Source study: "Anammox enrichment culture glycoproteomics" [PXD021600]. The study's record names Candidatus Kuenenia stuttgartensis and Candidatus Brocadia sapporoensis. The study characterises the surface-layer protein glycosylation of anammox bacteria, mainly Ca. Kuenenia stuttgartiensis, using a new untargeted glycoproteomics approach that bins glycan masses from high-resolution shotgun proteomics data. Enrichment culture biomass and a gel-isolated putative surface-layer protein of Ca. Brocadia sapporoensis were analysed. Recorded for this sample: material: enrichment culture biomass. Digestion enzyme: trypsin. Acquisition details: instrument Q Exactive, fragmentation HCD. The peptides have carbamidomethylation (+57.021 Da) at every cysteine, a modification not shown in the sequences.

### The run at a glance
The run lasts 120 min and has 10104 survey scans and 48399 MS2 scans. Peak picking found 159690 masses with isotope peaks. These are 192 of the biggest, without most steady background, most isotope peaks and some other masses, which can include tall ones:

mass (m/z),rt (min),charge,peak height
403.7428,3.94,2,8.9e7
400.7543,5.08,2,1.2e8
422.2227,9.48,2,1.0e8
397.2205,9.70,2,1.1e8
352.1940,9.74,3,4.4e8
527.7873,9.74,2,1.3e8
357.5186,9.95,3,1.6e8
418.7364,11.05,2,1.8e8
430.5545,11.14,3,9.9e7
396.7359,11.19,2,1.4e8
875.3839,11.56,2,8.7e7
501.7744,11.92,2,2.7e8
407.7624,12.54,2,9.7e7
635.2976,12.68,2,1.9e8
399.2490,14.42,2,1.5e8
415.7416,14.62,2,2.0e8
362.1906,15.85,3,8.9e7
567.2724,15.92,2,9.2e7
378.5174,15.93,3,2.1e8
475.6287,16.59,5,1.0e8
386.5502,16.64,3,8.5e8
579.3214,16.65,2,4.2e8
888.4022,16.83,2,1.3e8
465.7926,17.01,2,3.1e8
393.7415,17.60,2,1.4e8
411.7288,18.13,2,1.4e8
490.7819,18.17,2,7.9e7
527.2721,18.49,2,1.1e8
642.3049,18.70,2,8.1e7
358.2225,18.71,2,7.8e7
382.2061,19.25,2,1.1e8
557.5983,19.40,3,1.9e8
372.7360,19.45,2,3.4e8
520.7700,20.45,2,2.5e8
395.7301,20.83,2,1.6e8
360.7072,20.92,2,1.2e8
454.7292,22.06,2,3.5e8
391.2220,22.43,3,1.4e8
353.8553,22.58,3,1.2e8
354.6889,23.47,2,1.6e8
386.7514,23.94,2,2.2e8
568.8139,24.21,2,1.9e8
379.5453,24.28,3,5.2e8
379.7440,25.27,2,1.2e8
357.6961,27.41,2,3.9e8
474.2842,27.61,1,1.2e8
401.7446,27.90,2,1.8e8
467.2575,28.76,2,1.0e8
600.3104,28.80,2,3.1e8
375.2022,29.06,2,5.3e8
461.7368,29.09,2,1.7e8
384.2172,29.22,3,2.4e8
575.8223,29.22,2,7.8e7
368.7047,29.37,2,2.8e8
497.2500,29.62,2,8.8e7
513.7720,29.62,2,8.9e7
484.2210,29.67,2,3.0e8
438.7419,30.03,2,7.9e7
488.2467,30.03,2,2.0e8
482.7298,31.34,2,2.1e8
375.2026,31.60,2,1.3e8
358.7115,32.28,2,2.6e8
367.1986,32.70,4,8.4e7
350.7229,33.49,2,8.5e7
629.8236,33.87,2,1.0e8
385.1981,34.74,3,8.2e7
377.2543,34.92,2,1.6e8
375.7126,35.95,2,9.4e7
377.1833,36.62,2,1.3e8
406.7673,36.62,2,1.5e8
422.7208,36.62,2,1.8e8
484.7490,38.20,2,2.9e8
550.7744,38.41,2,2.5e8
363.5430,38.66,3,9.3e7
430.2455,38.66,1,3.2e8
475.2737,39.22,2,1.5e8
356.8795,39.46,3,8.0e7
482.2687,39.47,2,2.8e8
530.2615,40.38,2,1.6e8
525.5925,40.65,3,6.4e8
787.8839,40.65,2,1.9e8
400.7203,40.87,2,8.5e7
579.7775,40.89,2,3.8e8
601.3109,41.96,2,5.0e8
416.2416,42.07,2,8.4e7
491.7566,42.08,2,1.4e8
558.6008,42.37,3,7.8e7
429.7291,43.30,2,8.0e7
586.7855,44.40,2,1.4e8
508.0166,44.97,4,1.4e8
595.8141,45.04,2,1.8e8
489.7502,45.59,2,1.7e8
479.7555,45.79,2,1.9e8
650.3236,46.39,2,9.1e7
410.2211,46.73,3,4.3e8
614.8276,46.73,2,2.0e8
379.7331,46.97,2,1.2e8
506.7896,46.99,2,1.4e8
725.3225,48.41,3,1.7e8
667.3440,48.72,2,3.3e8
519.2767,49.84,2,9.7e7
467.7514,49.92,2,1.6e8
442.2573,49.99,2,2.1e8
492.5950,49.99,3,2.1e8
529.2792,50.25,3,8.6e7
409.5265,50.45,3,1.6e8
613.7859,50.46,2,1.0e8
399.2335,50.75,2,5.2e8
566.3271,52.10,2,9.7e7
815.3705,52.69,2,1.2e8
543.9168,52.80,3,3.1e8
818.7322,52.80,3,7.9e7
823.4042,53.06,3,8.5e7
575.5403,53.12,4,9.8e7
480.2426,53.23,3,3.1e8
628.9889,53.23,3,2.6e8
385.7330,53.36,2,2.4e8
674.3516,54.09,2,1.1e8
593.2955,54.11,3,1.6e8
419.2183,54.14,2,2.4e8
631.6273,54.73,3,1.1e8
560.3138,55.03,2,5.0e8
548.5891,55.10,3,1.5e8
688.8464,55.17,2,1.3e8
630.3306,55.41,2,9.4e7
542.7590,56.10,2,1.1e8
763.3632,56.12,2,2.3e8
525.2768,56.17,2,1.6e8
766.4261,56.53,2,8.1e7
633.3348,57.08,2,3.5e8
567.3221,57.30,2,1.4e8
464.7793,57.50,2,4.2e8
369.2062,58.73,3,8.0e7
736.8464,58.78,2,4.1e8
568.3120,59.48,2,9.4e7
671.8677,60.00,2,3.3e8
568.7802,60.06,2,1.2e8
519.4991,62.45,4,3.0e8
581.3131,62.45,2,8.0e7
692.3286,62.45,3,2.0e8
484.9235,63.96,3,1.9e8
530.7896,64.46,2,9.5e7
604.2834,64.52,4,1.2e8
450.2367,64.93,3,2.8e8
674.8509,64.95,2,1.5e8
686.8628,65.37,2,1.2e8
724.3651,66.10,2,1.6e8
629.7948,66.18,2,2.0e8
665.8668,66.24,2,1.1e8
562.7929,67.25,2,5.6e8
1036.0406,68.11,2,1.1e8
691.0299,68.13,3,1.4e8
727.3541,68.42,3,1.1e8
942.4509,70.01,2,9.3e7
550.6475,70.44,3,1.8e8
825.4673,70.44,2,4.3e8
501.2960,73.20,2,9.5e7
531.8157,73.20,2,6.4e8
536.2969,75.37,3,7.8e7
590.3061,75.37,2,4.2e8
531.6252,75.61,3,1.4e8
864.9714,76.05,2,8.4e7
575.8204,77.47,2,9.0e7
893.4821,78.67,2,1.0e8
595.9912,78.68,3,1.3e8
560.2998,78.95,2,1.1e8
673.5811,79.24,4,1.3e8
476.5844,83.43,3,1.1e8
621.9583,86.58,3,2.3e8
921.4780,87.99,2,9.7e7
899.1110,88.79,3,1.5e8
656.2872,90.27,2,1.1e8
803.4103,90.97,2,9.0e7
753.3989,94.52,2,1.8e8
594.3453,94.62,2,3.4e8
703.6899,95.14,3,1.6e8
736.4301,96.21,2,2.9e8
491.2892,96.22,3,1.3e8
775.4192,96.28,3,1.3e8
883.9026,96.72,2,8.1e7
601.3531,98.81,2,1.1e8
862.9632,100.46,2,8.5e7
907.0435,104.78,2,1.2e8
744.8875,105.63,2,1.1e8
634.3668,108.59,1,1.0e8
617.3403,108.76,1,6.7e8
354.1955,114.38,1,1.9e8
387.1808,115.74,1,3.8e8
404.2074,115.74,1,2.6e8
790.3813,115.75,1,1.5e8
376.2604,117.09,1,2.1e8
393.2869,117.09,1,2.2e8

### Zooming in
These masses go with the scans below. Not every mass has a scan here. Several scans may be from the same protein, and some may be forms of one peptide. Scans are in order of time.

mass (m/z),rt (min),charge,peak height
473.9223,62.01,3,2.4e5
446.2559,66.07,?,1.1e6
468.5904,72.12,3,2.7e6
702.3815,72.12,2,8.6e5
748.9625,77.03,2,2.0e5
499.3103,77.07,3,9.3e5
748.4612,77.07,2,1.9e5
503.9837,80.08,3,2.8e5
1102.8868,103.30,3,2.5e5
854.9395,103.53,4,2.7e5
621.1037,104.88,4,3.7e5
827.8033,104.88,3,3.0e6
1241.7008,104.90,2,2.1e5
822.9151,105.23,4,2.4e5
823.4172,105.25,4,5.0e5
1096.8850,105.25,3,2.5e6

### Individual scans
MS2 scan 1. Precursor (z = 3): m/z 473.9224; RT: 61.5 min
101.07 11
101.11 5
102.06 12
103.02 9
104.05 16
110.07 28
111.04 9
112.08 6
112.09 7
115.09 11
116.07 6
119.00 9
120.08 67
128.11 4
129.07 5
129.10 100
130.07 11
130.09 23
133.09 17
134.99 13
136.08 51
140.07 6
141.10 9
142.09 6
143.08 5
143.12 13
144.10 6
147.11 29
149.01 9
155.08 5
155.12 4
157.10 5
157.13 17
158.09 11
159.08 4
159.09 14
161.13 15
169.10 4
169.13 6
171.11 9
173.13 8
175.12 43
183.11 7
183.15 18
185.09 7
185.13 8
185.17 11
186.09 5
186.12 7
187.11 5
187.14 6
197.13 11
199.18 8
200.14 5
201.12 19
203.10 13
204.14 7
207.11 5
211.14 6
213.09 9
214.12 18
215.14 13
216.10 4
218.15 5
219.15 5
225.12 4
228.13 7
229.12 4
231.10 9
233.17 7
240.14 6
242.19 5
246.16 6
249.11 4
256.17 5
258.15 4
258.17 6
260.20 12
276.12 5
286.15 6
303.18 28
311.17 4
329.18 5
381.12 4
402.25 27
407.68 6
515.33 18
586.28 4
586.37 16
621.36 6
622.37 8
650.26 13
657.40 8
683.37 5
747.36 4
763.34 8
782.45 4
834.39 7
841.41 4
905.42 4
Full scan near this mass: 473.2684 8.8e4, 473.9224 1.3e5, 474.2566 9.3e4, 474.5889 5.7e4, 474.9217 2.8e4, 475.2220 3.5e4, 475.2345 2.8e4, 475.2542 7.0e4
Fragment assignments:
mz,ion
175.12,y1
246.16,y2
303.18,y3
402.25,y4
515.33,y5
258.17,y5^2
586.37,y6
657.40,y7
200.14,b2
650.26,b6
763.34,b7
834.39,b8
905.42,b9
158.09,y1-17
286.15,y3-17
183.11,b2-17
231.10,b4-17^2
101.11,a1
228.13,internal-VGA
256.17,internal-IAA
104.05,imm M
112.09,imm R-17
Proposed peptide: KAMM[+15.9949]GDIAALVGAR
Probability: 60%
Alternatives: KAM[+15.9949]MGDIAALVGAR 35%
Protein: Chaperonin GroEL (groEL, Q1PZK4, Kuenenia stuttgartiensis)

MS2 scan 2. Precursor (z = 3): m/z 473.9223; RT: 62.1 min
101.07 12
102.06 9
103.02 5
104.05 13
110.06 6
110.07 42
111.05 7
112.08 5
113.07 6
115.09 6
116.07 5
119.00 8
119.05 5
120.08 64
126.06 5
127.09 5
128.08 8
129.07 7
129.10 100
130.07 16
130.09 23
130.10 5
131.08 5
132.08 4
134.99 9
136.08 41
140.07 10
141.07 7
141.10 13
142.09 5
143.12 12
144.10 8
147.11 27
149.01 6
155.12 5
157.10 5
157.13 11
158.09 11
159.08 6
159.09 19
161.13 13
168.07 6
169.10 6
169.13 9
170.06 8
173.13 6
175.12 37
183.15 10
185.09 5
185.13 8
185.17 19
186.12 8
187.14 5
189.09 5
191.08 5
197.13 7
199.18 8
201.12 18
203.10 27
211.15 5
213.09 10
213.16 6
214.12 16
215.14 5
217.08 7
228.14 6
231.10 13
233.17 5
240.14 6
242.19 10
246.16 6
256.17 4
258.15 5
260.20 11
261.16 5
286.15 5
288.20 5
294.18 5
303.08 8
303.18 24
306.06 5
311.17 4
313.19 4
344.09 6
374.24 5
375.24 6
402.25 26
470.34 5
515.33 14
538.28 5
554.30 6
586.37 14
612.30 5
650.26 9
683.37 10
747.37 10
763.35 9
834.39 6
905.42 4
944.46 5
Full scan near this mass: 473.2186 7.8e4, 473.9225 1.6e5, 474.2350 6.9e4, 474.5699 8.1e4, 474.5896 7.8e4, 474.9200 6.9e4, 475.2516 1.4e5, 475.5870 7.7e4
Fragment assignments:
mz,ion
175.12,y1
246.16,y2
303.18,y3
402.25,y4
515.33,y5
586.37,y6
650.26,b6
763.35,b7
834.39,b8
905.42,b9
158.09,y1-17
286.15,y3-17
231.10,b4-17^2
104.05,imm M
Proposed peptide: KAMM[+15.9949]GDIAALVGAR
Probability: 55%
Alternatives: KAM[+15.9949]MGDIAALVGAR 45%
Protein: Chaperonin GroEL (groEL, Q1PZK4, Kuenenia stuttgartiensis)

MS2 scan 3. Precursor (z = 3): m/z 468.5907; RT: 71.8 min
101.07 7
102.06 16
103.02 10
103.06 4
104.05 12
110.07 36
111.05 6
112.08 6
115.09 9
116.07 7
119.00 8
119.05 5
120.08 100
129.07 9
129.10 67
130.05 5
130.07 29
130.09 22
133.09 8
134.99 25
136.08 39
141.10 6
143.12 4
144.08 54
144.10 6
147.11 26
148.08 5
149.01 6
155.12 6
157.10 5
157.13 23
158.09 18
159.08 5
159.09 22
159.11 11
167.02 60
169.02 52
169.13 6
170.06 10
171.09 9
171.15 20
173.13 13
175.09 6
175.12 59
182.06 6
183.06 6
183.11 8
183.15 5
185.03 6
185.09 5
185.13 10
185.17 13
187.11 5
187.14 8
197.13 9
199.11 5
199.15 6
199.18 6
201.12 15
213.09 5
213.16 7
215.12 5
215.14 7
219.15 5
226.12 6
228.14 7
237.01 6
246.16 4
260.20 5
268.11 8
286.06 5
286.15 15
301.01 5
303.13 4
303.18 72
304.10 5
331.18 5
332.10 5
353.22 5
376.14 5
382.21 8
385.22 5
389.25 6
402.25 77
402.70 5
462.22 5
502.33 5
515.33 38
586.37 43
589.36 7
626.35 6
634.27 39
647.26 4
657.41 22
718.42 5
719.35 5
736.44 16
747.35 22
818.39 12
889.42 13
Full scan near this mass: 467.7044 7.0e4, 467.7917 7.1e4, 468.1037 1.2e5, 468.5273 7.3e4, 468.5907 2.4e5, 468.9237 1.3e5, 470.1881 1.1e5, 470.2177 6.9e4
Fragment assignments:
mz,ion
175.12,y1
246.16,y2
303.18,y3
402.25,y4
515.33,y5
586.37,y6
657.41,y7
331.18,b3
462.22,b4
634.27,b6
747.35,b7
818.39,b8
889.42,b9
158.09,y1-17
286.15,y3-17
385.22,y4-17
183.11,b2-17
228.14,internal-VGA
304.10,internal-MGD
104.05,imm M
Proposed peptide: KAMMGDIAALVGAR
Probability: 99%
Alternatives: n/a
Protein: Chaperonin GroEL (groEL, Q1PZK4, Kuenenia stuttgartiensis)

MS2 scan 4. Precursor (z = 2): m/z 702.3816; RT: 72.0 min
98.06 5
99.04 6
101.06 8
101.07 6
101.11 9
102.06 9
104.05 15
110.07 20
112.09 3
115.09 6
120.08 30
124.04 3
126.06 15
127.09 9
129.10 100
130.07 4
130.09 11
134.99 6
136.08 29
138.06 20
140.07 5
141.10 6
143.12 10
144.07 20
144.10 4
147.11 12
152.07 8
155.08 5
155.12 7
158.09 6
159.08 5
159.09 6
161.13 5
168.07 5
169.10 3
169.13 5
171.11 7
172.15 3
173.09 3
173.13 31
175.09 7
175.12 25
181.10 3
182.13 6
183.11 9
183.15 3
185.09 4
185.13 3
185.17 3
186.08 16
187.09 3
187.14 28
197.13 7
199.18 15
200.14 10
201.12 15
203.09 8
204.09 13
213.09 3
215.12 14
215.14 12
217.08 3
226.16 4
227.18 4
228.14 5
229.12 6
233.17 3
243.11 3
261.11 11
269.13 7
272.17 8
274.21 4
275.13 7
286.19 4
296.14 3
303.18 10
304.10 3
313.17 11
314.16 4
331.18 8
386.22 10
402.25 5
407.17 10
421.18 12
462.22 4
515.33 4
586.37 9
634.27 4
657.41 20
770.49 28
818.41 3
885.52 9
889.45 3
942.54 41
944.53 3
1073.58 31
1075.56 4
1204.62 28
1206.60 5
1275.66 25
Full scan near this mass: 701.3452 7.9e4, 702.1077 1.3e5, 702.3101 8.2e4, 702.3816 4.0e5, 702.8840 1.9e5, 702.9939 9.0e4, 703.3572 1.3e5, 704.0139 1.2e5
Same neutral mass as scan 3, at another charge and at about the same time. The peaks in common include that scan's b4, b6, y1, y3, y4, y5, y6 and y7.
Fragment assignments:
mz,ion
175.12,y1
303.18,y3
402.25,y4
515.33,y5
586.37,y6
657.41,y7
770.49,y8
885.52,y9
942.54,y10
1073.58,y11
1204.62,y12
1275.66,y13
200.14,b2
331.18,b3
462.22,b4
634.27,b6
158.09,y1-17
182.13,b2-18
183.11,b2-17
313.17,b3-18
314.16,b3-17
101.11,a1
172.15,a2
228.14,internal-VGA
304.10,internal-MGD
104.05,imm M
112.09,imm R-17
Proposed peptide: KAMMGDIAALVGAR
Probability: 99%
Alternatives: n/a
Protein: Chaperonin GroEL (groEL, Q1PZK4, Kuenenia stuttgartiensis)

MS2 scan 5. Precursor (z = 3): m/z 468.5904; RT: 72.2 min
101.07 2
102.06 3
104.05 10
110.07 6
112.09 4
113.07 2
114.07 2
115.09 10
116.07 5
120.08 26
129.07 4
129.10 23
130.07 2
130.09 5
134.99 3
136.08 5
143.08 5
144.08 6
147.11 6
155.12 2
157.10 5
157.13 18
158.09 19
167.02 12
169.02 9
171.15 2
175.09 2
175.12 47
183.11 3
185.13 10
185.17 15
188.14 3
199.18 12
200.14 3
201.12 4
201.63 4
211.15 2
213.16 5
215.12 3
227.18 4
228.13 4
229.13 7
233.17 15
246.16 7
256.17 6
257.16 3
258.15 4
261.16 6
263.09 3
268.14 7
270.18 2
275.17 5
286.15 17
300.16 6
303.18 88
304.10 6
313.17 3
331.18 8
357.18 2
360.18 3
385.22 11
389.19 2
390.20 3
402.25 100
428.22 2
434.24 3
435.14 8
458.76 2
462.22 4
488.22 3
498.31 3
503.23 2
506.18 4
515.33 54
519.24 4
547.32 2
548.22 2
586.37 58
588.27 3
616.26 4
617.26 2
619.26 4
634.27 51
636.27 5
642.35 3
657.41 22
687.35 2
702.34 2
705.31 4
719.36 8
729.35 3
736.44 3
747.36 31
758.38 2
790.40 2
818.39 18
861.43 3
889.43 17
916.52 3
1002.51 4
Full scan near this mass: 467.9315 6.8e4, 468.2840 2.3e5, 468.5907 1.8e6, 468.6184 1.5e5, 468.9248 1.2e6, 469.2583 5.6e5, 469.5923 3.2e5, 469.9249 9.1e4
Same neutral mass as scan 4, in a different charge state and at about the same time. The peaks in common include that scan's b4, b6, y1, y3, y4, y5, y6 and y7.
Fragment assignments:
mz,ion
175.12,y1
246.16,y2
303.18,y3
402.25,y4
201.63,y4^2
515.33,y5
586.37,y6
657.41,y7
200.14,b2
331.18,b3
462.22,b4
519.24,b5
634.27,b6
747.36,b7
818.39,b8
889.43,b9
1002.51,b10
158.09,y1-17
229.13,y2-17
286.15,y3-17
385.22,y4-17
498.31,y5-17
183.11,b2-17
313.17,b3-18
616.26,b6-18
729.35,b7-18
719.36,a7
790.40,a8
861.43,a9
101.07,internal-GA-28
115.09,internal-AA-28
129.07,internal-GA
129.10,internal-VG-28
143.08,internal-AA
157.10,internal-VG
157.13,internal-IA-28
185.13,internal-IA
185.17,internal-LV-28
213.16,internal-LV
228.13,internal-VGA
256.17,internal-IAA
263.09,internal-MM
270.18,internal-LVG
300.16,internal-DIA
304.10,internal-MGD
435.14,internal-MMGD
104.05,imm M
112.09,imm R-17
Proposed peptide: KAMMGDIAALVGAR
Probability: 99%
Alternatives: n/a
Protein: Chaperonin GroEL (groEL, Q1PZK4, Kuenenia stuttgartiensis)

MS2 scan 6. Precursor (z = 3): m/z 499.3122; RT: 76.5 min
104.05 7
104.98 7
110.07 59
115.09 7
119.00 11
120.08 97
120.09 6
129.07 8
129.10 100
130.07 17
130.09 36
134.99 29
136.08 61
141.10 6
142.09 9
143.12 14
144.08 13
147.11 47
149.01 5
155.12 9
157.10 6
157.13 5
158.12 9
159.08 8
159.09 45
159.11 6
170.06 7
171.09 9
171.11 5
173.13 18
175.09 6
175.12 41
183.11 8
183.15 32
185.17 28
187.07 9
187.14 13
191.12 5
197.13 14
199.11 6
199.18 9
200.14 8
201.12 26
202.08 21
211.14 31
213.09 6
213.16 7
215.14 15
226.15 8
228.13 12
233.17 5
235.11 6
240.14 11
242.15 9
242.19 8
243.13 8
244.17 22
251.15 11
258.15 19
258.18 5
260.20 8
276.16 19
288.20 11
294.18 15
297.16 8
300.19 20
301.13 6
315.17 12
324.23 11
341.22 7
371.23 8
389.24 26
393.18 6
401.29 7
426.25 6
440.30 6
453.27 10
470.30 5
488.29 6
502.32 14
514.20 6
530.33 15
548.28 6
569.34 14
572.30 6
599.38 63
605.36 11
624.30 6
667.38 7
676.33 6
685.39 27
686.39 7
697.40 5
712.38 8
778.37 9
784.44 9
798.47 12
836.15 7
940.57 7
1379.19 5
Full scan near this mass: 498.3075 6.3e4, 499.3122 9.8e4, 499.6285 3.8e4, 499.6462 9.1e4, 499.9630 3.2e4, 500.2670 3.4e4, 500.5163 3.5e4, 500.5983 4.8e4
Fragment assignments:
mz,ion
147.11,y1
276.16,y2
389.24,y3
502.32,y4
599.38,y5
300.19,y5^2
940.57,y8
201.12,b2
315.17,b3
685.39,b6
798.47,b7
129.10,y1-18
130.09,y1-17
258.15,y2-18
130.07,y2-17^2
371.23,y3-18
183.11,b2-18
297.16,b3-18
667.38,b6-18
173.13,a2
324.23,internal-PLL
453.27,internal-PLLE
470.30,internal-KELV
Proposed peptide: ISNIKELVPLLEK
Probability: 99%
Alternatives: n/a
Protein: Chaperonin GroEL (groEL, Q1PZK4, Kuenenia stuttgartiensis)

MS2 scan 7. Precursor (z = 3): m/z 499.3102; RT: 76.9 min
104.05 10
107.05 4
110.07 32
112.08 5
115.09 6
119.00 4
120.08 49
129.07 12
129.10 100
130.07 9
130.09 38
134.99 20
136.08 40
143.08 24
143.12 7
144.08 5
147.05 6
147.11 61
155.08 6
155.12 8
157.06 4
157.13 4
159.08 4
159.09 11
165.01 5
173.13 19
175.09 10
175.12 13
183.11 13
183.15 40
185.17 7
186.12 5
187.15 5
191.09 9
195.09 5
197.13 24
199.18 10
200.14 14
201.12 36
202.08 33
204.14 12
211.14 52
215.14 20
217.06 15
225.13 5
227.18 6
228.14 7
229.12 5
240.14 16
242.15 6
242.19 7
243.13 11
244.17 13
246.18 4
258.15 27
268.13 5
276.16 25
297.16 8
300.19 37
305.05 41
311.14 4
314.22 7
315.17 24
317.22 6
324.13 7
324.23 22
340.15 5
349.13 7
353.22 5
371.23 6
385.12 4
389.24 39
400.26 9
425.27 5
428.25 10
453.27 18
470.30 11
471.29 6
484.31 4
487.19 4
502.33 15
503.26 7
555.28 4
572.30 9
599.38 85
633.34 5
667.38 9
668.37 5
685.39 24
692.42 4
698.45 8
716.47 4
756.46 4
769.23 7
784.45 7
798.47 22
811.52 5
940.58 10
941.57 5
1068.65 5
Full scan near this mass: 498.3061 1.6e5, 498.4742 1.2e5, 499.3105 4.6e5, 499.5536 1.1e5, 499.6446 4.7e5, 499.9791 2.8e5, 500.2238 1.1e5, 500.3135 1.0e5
Same precursor as scan 6 and at about the same time. Shared peaks include scan 6's b7, y1, y2, y3, y4, y5, y5^2 and y8.
Fragment assignments:
mz,ion
147.11,y1
276.16,y2
389.24,y3
502.33,y4
599.38,y5
300.19,y5^2
698.45,y6
811.52,y7
940.58,y8
201.12,b2
315.17,b3
428.25,b4
685.39,b6
798.47,b7
129.10,y1-18
130.09,y1-17
258.15,y2-18
130.07,y2-17^2
371.23,y3-18
484.31,y4-18
183.11,b2-18
297.16,b3-18
667.38,b6-18
668.37,b6-17
173.13,a2
400.26,a4
324.23,internal-PLL
453.27,internal-PLLE
470.30,internal-KELV
Proposed peptide: ISNIKELVPLLEK
Probability: 99%
Alternatives: n/a
Protein: Chaperonin GroEL (groEL, Q1PZK4, Kuenenia stuttgartiensis)

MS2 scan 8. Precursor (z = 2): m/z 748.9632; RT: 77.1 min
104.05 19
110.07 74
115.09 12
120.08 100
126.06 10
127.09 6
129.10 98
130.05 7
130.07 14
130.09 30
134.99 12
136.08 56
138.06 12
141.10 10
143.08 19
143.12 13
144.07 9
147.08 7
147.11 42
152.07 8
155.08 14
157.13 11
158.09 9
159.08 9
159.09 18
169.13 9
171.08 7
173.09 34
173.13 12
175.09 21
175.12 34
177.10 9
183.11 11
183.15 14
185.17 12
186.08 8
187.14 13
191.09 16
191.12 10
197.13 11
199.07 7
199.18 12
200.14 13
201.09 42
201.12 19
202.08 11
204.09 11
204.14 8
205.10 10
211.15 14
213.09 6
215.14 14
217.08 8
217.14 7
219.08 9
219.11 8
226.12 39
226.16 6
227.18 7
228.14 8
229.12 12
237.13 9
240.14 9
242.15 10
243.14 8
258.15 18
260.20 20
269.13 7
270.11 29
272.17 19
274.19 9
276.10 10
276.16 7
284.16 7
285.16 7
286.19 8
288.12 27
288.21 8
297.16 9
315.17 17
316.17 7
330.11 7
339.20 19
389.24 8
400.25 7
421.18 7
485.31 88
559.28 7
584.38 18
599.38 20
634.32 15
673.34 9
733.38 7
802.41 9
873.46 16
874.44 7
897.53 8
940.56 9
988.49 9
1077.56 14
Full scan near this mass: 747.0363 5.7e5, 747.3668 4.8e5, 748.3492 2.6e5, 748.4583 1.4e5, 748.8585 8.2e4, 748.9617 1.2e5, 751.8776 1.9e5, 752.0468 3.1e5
Fragment assignments:
mz,ion
147.11,y1
276.16,y2
389.24,y3
599.38,y5
940.56,y8
201.12,b2
315.17,b3
897.53,b8
129.10,y1-18
130.09,y1-17
258.15,y2-18
183.11,b2-18
297.16,b3-18
173.13,a2
Proposed peptide: ISNIKELVPLLEK via the M+1 peak
Probability: 85%
Alternatives: something unlisted 15%
Protein: Chaperonin GroEL (groEL, Q1PZK4, Kuenenia stuttgartiensis)

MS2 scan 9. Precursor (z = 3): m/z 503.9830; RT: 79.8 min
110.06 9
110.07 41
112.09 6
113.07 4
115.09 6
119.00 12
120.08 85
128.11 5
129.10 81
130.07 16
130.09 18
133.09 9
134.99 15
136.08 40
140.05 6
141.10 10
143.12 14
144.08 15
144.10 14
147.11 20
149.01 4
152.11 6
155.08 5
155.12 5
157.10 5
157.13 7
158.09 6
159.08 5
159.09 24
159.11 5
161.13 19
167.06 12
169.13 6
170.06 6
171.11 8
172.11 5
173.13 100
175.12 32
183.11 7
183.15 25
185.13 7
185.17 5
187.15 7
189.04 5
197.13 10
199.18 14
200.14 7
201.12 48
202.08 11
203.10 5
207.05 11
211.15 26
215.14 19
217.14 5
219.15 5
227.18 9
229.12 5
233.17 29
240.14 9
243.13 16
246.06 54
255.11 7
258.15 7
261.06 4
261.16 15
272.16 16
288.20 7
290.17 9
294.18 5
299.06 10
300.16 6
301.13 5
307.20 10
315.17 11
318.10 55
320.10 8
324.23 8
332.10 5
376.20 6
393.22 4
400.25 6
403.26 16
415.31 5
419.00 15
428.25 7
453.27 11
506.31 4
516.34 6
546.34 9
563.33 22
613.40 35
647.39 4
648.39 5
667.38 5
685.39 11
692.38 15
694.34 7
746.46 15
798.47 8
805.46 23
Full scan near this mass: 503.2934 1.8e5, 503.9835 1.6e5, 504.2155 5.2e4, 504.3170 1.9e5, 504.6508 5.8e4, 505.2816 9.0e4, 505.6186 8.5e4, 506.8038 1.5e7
Compared with scan 6, the neutral mass is about 14.01 Da heavier. Shared peaks include scan 6's b2, b3, b6, b7 and y1. Shifted by that mass, divided by the ion's charge: scan 6's y2 to 290.17, y3 to 403.26, y4 to 516.34, y5 to 613.40, y5^2 to 307.20.
Fragment assignments:
mz,ion
147.11,y1
290.17,y2
403.26,y3
516.34,y4
613.40,y5
307.20,y5^2
201.12,b2
315.17,b3
428.25,b4
685.39,b6
798.47,b7
129.10,y1-18
130.09,y1-17
272.16,y2-18
183.11,b2-18
667.38,b6-18
173.13,a2
400.25,a4
324.23,internal-PLL
Proposed peptide: ISNIKELVPLLE[+14.0157]K
Probability: 85%
Alternatives: something unlisted 15%
Protein: Chaperonin GroEL (groEL, Q1PZK4, Kuenenia stuttgartiensis)

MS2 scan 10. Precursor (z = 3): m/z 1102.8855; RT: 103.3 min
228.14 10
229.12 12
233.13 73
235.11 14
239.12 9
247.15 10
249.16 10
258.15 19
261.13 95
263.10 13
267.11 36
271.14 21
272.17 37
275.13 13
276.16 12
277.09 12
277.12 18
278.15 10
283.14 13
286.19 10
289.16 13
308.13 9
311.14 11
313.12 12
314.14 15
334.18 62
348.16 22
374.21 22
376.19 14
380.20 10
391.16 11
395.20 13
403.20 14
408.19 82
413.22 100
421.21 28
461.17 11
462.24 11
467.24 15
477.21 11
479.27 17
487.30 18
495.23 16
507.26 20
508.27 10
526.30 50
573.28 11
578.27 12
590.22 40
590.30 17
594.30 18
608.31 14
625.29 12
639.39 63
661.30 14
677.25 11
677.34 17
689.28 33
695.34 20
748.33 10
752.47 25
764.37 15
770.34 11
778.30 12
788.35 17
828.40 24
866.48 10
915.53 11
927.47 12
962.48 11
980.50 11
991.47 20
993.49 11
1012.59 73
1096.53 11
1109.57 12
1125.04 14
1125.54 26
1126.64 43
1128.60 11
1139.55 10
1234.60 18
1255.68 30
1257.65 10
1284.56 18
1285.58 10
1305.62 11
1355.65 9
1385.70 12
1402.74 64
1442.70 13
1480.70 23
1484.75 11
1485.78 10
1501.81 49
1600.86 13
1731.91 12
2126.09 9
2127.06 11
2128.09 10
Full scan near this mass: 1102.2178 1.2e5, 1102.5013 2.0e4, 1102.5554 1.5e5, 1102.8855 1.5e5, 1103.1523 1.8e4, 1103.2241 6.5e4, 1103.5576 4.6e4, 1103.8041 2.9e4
Fragment assignments:
mz,ion
276.16,y2
413.22,y3
526.30,y4
639.39,y5
752.47,y6
915.53,y7
1012.59,y8
1126.64,y9
1255.68,y10
1402.74,y11
1501.81,y12
1600.86,y13
1442.70,y24^2
334.18,b3
421.21,b4
828.40,b7
927.47,b8
258.15,y2-18
395.20,y3-18
1385.70,y11-17
980.50,y16-18^2
2126.09,y18-64
403.20,b4-18
1096.53,parent-17^3
314.14,internal-PDT
348.16,internal-SPY
374.21,internal-PYI
376.19,internal-VFE
391.16,internal-FEN
408.19,internal-PYF
461.17,internal-PDTM[+15.9949]
477.21,internal-TM[+15.9949]EV
495.23,internal-SPYF
590.22,internal-PDTM[+15.9949]E
608.31,internal-PYFVT
689.28,internal-PDTM[+15.9949]EV
695.34,internal-PYFVTS
Proposed peptide: GYLSPYFVTSPDTM[+15.9949]EVVFENPYILIHEK via the M+2 peak
Probability: 98%
Alternatives: n/a
Protein: Chaperonin GroEL (groEL, Q1PZK4, Kuenenia stuttgartiensis)

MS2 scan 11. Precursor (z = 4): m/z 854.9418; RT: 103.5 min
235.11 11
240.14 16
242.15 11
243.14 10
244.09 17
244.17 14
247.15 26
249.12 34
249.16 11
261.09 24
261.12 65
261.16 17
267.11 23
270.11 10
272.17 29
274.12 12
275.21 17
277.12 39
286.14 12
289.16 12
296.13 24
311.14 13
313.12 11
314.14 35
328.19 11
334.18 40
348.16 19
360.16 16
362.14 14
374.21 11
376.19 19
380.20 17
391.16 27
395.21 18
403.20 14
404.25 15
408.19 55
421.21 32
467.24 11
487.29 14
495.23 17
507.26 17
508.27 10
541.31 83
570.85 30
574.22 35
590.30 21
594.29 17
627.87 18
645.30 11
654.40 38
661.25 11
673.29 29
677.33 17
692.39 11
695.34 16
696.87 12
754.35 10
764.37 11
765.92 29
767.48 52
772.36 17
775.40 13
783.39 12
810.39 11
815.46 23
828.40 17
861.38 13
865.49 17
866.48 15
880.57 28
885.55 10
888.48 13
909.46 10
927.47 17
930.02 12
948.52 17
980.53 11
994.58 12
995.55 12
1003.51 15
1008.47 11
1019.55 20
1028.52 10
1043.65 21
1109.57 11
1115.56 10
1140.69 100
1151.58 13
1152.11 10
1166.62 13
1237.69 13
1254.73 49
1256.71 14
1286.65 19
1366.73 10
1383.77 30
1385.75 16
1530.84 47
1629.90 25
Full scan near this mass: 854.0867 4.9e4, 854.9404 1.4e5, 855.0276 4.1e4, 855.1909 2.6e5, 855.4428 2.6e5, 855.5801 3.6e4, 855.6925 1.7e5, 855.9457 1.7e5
Fragment assignments:
mz,ion
275.21,y2
404.25,y3
541.31,y4
654.40,y5
767.48,y6
880.57,y7
1140.69,y9
570.85,y9^2
1254.73,y10
627.87,y10^2
1383.77,y11
692.39,y11^2
1530.84,y12
765.92,y12^2
1629.90,y13
815.46,y13^2
334.18,b3
421.21,b4
828.40,b7
927.47,b8
1028.52,b9
1115.56,b10
1286.65,y22-17^2
403.20,b4-18
810.39,b7-18
909.46,b8-18
286.14,internal-TSP
296.13,internal-PDT-18
314.14,internal-PDT
328.19,internal-EVV
348.16,internal-SPY
360.16,internal-MEV
362.14,internal-TME
374.21,internal-PYI
376.19,internal-VFE
380.20,internal-IHE
391.16,internal-FEN
395.21,internal-HEK
408.19,internal-PYF
487.29,internal-PYIL
495.23,internal-SPYF
507.26,internal-PYFV
574.22,internal-PDTME
695.34,internal-PYFVTS
Proposed peptide: GYLSPYFVTSPDTMEVVFENPYILIHEKK
Probability: 99%
Alternatives: n/a
Protein: Chaperonin GroEL (groEL, Q1PZK4, Kuenenia stuttgartiensis)

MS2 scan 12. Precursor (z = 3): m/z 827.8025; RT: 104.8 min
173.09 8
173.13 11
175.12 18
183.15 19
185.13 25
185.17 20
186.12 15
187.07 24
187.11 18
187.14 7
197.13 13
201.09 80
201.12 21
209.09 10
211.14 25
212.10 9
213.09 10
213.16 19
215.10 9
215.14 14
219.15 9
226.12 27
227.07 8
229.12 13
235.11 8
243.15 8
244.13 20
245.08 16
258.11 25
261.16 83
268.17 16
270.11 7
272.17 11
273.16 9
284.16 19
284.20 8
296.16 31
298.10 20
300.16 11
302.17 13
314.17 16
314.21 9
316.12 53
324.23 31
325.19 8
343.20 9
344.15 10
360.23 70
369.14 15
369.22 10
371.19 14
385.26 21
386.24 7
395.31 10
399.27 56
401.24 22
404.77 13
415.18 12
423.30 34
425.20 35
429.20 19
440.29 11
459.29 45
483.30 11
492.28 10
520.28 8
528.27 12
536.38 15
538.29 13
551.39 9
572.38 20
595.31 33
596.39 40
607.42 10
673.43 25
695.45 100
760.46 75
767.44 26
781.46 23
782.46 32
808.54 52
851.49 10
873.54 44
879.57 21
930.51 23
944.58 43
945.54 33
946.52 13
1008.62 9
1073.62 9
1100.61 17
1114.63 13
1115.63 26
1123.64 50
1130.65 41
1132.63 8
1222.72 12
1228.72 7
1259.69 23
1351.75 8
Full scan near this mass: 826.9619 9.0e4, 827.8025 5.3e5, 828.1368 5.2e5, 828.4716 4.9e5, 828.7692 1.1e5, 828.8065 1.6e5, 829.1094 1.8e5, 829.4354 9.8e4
Fragment assignments:
mz,ion
261.16,y2
360.23,y3
459.29,y4
572.38,y5
673.43,y6
760.46,y7
873.54,y8
944.58,y9
1073.62,y10
1130.65,y11
1259.69,y12
273.16,b3
483.30,b5
695.45,b7
808.54,b8
404.77,b8^2
879.57,b9
440.29,b9^2
1008.62,b10
1123.64,b11
1222.72,b12
1351.75,b13
243.15,y2-18
244.13,y2-17
343.20,y3-17
258.11,internal-GEA
284.16,internal-LST-18
284.20,internal-VIA
296.16,internal-IAE-18
298.10,internal-AED-18
302.17,internal-LST
314.17,internal-IAE
314.21,internal-TLV
316.12,internal-AED
324.23,internal-PLL
344.15,internal-EDV
371.19,internal-GEAL
401.24,internal-STLV
423.30,internal-PLLV
429.20,internal-IAED
536.38,internal-PLLVI
607.42,internal-PLLVIA
Proposed peptide: SGKPLLVIAEDVEGEALSTLVVNK
Probability: 99%
Alternatives: n/a
Protein: Chaperonin GroEL (groEL, Q1PZK4, Kuenenia stuttgartiensis)

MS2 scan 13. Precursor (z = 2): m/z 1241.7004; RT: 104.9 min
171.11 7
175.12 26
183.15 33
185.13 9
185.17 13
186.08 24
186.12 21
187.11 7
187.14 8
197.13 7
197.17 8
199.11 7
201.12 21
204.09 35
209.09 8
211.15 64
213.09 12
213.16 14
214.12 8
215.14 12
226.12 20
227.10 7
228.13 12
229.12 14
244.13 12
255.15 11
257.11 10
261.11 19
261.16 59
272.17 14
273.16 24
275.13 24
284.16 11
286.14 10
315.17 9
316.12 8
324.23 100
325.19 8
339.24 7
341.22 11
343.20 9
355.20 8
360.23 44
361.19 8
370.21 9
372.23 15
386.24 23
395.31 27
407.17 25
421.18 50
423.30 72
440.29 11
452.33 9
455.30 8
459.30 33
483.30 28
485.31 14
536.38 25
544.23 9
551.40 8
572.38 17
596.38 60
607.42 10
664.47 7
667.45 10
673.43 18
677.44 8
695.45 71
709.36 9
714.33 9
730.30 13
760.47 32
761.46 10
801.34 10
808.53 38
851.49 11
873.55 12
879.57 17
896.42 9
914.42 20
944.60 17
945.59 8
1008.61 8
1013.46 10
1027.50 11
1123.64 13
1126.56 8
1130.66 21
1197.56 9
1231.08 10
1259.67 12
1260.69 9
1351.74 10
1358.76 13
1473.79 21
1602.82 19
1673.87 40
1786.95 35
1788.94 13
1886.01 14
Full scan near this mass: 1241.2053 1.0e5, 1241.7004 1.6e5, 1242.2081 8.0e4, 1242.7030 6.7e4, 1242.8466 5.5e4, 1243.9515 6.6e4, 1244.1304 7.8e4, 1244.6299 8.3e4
Fragment assignments:
mz,ion
261.16,y2
360.23,y3
459.30,y4
572.38,y5
673.43,y6
760.47,y7
873.55,y8
1130.66,y11
1358.76,y13
1473.79,y14
1602.82,y15
1673.87,y16
1786.95,y17
1886.01,y18
273.16,b3
370.21,b4
483.30,b5
596.38,b6
695.45,b7
808.53,b8
879.57,b9
1008.61,b10
1123.64,b11
1351.74,b13
244.13,y2-17
343.20,y3-17
255.15,b3-18
677.44,b7-18
455.30,a5
286.14,internal-VEG
316.12,internal-AED
324.23,internal-PLL
339.24,internal-KPL
423.30,internal-PLLV
452.33,internal-KPLL
536.38,internal-PLLVI
607.42,internal-PLLVIA
Proposed peptide: SGKPLLVIAEDVEGEALSTLVVNK via the M+1 peak
Probability: 99%
Alternatives: n/a
Protein: Chaperonin GroEL (groEL, Q1PZK4, Kuenenia stuttgartiensis)

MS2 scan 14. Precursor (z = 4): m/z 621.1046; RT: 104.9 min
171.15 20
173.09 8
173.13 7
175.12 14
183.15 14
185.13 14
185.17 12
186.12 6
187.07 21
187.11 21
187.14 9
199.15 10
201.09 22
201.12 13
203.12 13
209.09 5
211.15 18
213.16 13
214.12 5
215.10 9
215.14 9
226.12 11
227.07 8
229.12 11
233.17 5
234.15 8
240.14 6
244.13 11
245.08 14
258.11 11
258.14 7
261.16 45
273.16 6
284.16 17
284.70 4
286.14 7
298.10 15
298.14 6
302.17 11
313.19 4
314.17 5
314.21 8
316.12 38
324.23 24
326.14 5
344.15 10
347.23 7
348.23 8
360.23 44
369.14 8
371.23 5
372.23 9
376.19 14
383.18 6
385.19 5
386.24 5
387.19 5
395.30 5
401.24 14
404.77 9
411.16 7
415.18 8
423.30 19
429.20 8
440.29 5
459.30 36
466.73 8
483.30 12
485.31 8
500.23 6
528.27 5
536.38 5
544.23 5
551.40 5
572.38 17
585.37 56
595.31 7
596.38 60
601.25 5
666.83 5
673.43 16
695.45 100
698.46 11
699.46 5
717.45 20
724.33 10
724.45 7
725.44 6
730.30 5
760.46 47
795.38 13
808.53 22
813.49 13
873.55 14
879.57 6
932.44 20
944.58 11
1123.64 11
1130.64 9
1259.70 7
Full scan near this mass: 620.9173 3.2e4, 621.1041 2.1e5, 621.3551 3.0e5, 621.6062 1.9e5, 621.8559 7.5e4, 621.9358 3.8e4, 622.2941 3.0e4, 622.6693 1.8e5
The same neutral mass as scan 12, in a different charge state and at about the same time. Recurring here: that scan's y4, y5, y6, y7, y8, y9, y11 and y12.
Fragment assignments:
mz,ion
261.16,y2
360.23,y3
459.30,y4
572.38,y5
673.43,y6
760.46,y7
873.55,y8
944.58,y9
1130.64,y11
1259.70,y12
273.16,b3
483.30,b5
596.38,b6
695.45,b7
348.23,b7^2
808.53,b8
404.77,b8^2
879.57,b9
440.29,b9^2
1123.64,b11
244.13,y2-17
258.11,internal-GEA
284.16,internal-LST-18
286.14,internal-VEG
298.10,internal-AED-18
302.17,internal-LST
313.19,internal-VVN
314.17,internal-IAE
314.21,internal-TLV
316.12,internal-AED
324.23,internal-PLL
326.14,internal-EDV-18
344.15,internal-EDV
401.24,internal-STLV
415.18,internal-AEDV
423.30,internal-PLLV
429.20,internal-IAED
536.38,internal-PLLVI
Proposed peptide: SGKPLLVIAEDVEGEALSTLVVNK
Probability: 99%
Alternatives: n/a
Protein: Chaperonin GroEL (groEL, Q1PZK4, Kuenenia stuttgartiensis)

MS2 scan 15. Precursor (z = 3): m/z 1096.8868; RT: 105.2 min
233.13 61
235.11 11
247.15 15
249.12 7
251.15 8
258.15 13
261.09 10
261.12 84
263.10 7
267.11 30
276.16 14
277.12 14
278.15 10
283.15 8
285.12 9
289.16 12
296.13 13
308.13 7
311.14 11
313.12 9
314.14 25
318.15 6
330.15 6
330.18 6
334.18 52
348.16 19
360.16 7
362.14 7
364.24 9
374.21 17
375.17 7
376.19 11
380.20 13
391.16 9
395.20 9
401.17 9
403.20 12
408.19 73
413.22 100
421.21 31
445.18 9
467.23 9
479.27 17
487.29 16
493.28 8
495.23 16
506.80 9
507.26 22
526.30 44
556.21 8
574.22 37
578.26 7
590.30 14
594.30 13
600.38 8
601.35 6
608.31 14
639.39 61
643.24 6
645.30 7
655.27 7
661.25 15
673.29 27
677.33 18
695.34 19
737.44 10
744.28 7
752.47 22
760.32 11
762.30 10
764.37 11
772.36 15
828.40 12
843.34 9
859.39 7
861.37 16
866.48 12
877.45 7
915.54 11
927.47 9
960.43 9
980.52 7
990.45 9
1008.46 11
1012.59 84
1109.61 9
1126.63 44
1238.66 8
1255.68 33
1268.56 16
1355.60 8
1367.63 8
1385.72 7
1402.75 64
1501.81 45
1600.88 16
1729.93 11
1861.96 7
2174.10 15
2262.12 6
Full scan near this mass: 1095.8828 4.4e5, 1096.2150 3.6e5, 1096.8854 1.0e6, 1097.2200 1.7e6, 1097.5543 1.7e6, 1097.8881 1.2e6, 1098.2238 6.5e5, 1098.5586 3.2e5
Compared with scan 11, the neutral mass is about 128.10 Da lighter. The peaks in common include scan 11's b3, b4, b7 and b8. Moved by the same mass: that scan's y3 to 276.16 (y2 here), y4 to 413.22 (y3 here), y5 to 526.30 (y4 here), y6 to 639.39 (y5 here), y7 to 752.47 (y6 here).
Fragment assignments:
mz,ion
276.16,y2
413.22,y3
526.30,y4
639.39,y5
752.47,y6
915.54,y7
1012.59,y8
506.80,y8^2
1126.63,y9
1255.68,y10
1402.75,y11
1501.81,y12
1600.88,y13
1729.93,y14
2174.10,y18
334.18,b3
421.21,b4
828.40,b7
927.47,b8
258.15,y2-18
395.20,y3-18
1109.61,y9-17
1385.72,y11-17
403.20,b4-18
233.13,internal-PY-28
247.15,internal-FV
249.12,internal-FE-28
251.15,internal-IH
261.09,internal-ME
261.12,internal-PY
267.11,internal-HE
277.12,internal-FE
283.15,internal-YF-28
296.13,internal-PDT-18
311.14,internal-YF
314.14,internal-PDT
330.15,internal-SPY-18
348.16,internal-SPY
360.16,internal-MEV
362.14,internal-TME
364.24,internal-LIH
374.21,internal-PYI
375.17,internal-NPY
376.19,internal-VFE
380.20,internal-IHE
391.16,internal-FEN
401.17,internal-TSPD
408.19,internal-PYF
445.18,internal-PDTM
487.29,internal-PYIL
495.23,internal-SPYF
507.26,internal-PYFV
574.22,internal-PDTME
600.38,internal-PYILI
608.31,internal-PYFVT
673.29,internal-PDTMEV
695.34,internal-PYFVTS
Proposed peptide: GYLSPYFVTSPDTMEVVFENPYILIHEK
Probability: 99%
Alternatives: n/a
Protein: Chaperonin GroEL (groEL, Q1PZK4, Kuenenia stuttgartiensis)

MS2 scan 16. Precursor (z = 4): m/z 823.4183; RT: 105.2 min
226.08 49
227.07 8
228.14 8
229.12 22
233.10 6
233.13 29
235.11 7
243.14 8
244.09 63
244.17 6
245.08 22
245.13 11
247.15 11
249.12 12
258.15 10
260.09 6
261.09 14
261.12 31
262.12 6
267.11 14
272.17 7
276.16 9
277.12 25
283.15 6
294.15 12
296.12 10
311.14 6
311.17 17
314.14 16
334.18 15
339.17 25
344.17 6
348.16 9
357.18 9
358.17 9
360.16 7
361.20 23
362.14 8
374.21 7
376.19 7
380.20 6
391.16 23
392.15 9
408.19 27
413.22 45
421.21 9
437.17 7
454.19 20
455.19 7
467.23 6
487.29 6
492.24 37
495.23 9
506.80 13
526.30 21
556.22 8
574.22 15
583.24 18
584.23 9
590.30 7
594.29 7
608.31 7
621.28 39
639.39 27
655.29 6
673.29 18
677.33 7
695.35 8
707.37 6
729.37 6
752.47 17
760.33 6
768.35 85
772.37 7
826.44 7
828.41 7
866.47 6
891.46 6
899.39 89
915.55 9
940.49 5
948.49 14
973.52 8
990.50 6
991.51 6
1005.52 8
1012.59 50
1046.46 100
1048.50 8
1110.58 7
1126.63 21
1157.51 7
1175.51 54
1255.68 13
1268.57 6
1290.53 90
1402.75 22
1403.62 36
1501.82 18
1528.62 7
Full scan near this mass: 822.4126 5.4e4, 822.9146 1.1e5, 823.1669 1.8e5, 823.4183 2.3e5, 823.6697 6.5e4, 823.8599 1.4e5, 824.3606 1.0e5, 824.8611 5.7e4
Fragment assignments:
mz,ion
276.16,y2
413.22,y3
526.30,y4
639.39,y5
752.47,y6
915.55,y7
1012.59,y8
506.80,y8^2
1126.63,y9
1255.68,y10
1402.75,y11
1501.82,y12
334.18,b3
421.21,b4
828.41,b7
258.15,y2-18
Proposed peptide: GYLSPYFVTSPDTMEVVFENPYILIHEK via the M+2 peak
Probability: 99%
Alternatives: n/a
Protein: Chaperonin GroEL (groEL, Q1PZK4, Kuenenia stuttgartiensis)

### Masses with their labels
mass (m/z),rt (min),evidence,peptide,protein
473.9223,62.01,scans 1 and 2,KAMM[+15.9949]GDIAALVGAR (site uncertain),groEL
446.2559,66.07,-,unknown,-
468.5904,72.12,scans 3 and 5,KAMMGDIAALVGAR,groEL
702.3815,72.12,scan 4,KAMMGDIAALVGAR,groEL
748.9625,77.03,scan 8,ISNIKELVPLLEK via the M+1 peak,groEL
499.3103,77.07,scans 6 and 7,ISNIKELVPLLEK,groEL
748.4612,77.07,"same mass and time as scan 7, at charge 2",ISNIKELVPLLEK,groEL
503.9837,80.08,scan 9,ISNIKELVPLLE[+14.0157]K,groEL
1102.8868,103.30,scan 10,GYLSPYFVTSPDTM[+15.9949]EVVFENPYILIHEK via the M+2 peak,groEL
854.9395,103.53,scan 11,GYLSPYFVTSPDTMEVVFENPYILIHEKK,groEL
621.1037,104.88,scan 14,SGKPLLVIAEDVEGEALSTLVVNK,groEL
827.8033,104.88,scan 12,SGKPLLVIAEDVEGEALSTLVVNK,groEL
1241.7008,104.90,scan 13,SGKPLLVIAEDVEGEALSTLVVNK via the M+1 peak,groEL
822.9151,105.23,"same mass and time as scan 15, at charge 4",GYLSPYFVTSPDTMEVVFENPYILIHEK,groEL
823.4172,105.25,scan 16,GYLSPYFVTSPDTMEVVFENPYILIHEK via the M+2 peak,groEL
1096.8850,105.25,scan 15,GYLSPYFVTSPDTMEVVFENPYILIHEK,groEL

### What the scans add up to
- Scans 1, 2, 3, 4, 5, 6, 7, 8, 9, 10, 11, 12, 13, 14, 15 and 16: 5 peptides of Chaperonin GroEL (groEL, Q1PZK4, Kuenenia stuttgartiensis). These scans cover residues 198-239, 243-266 and 286-299 of its 537 residues.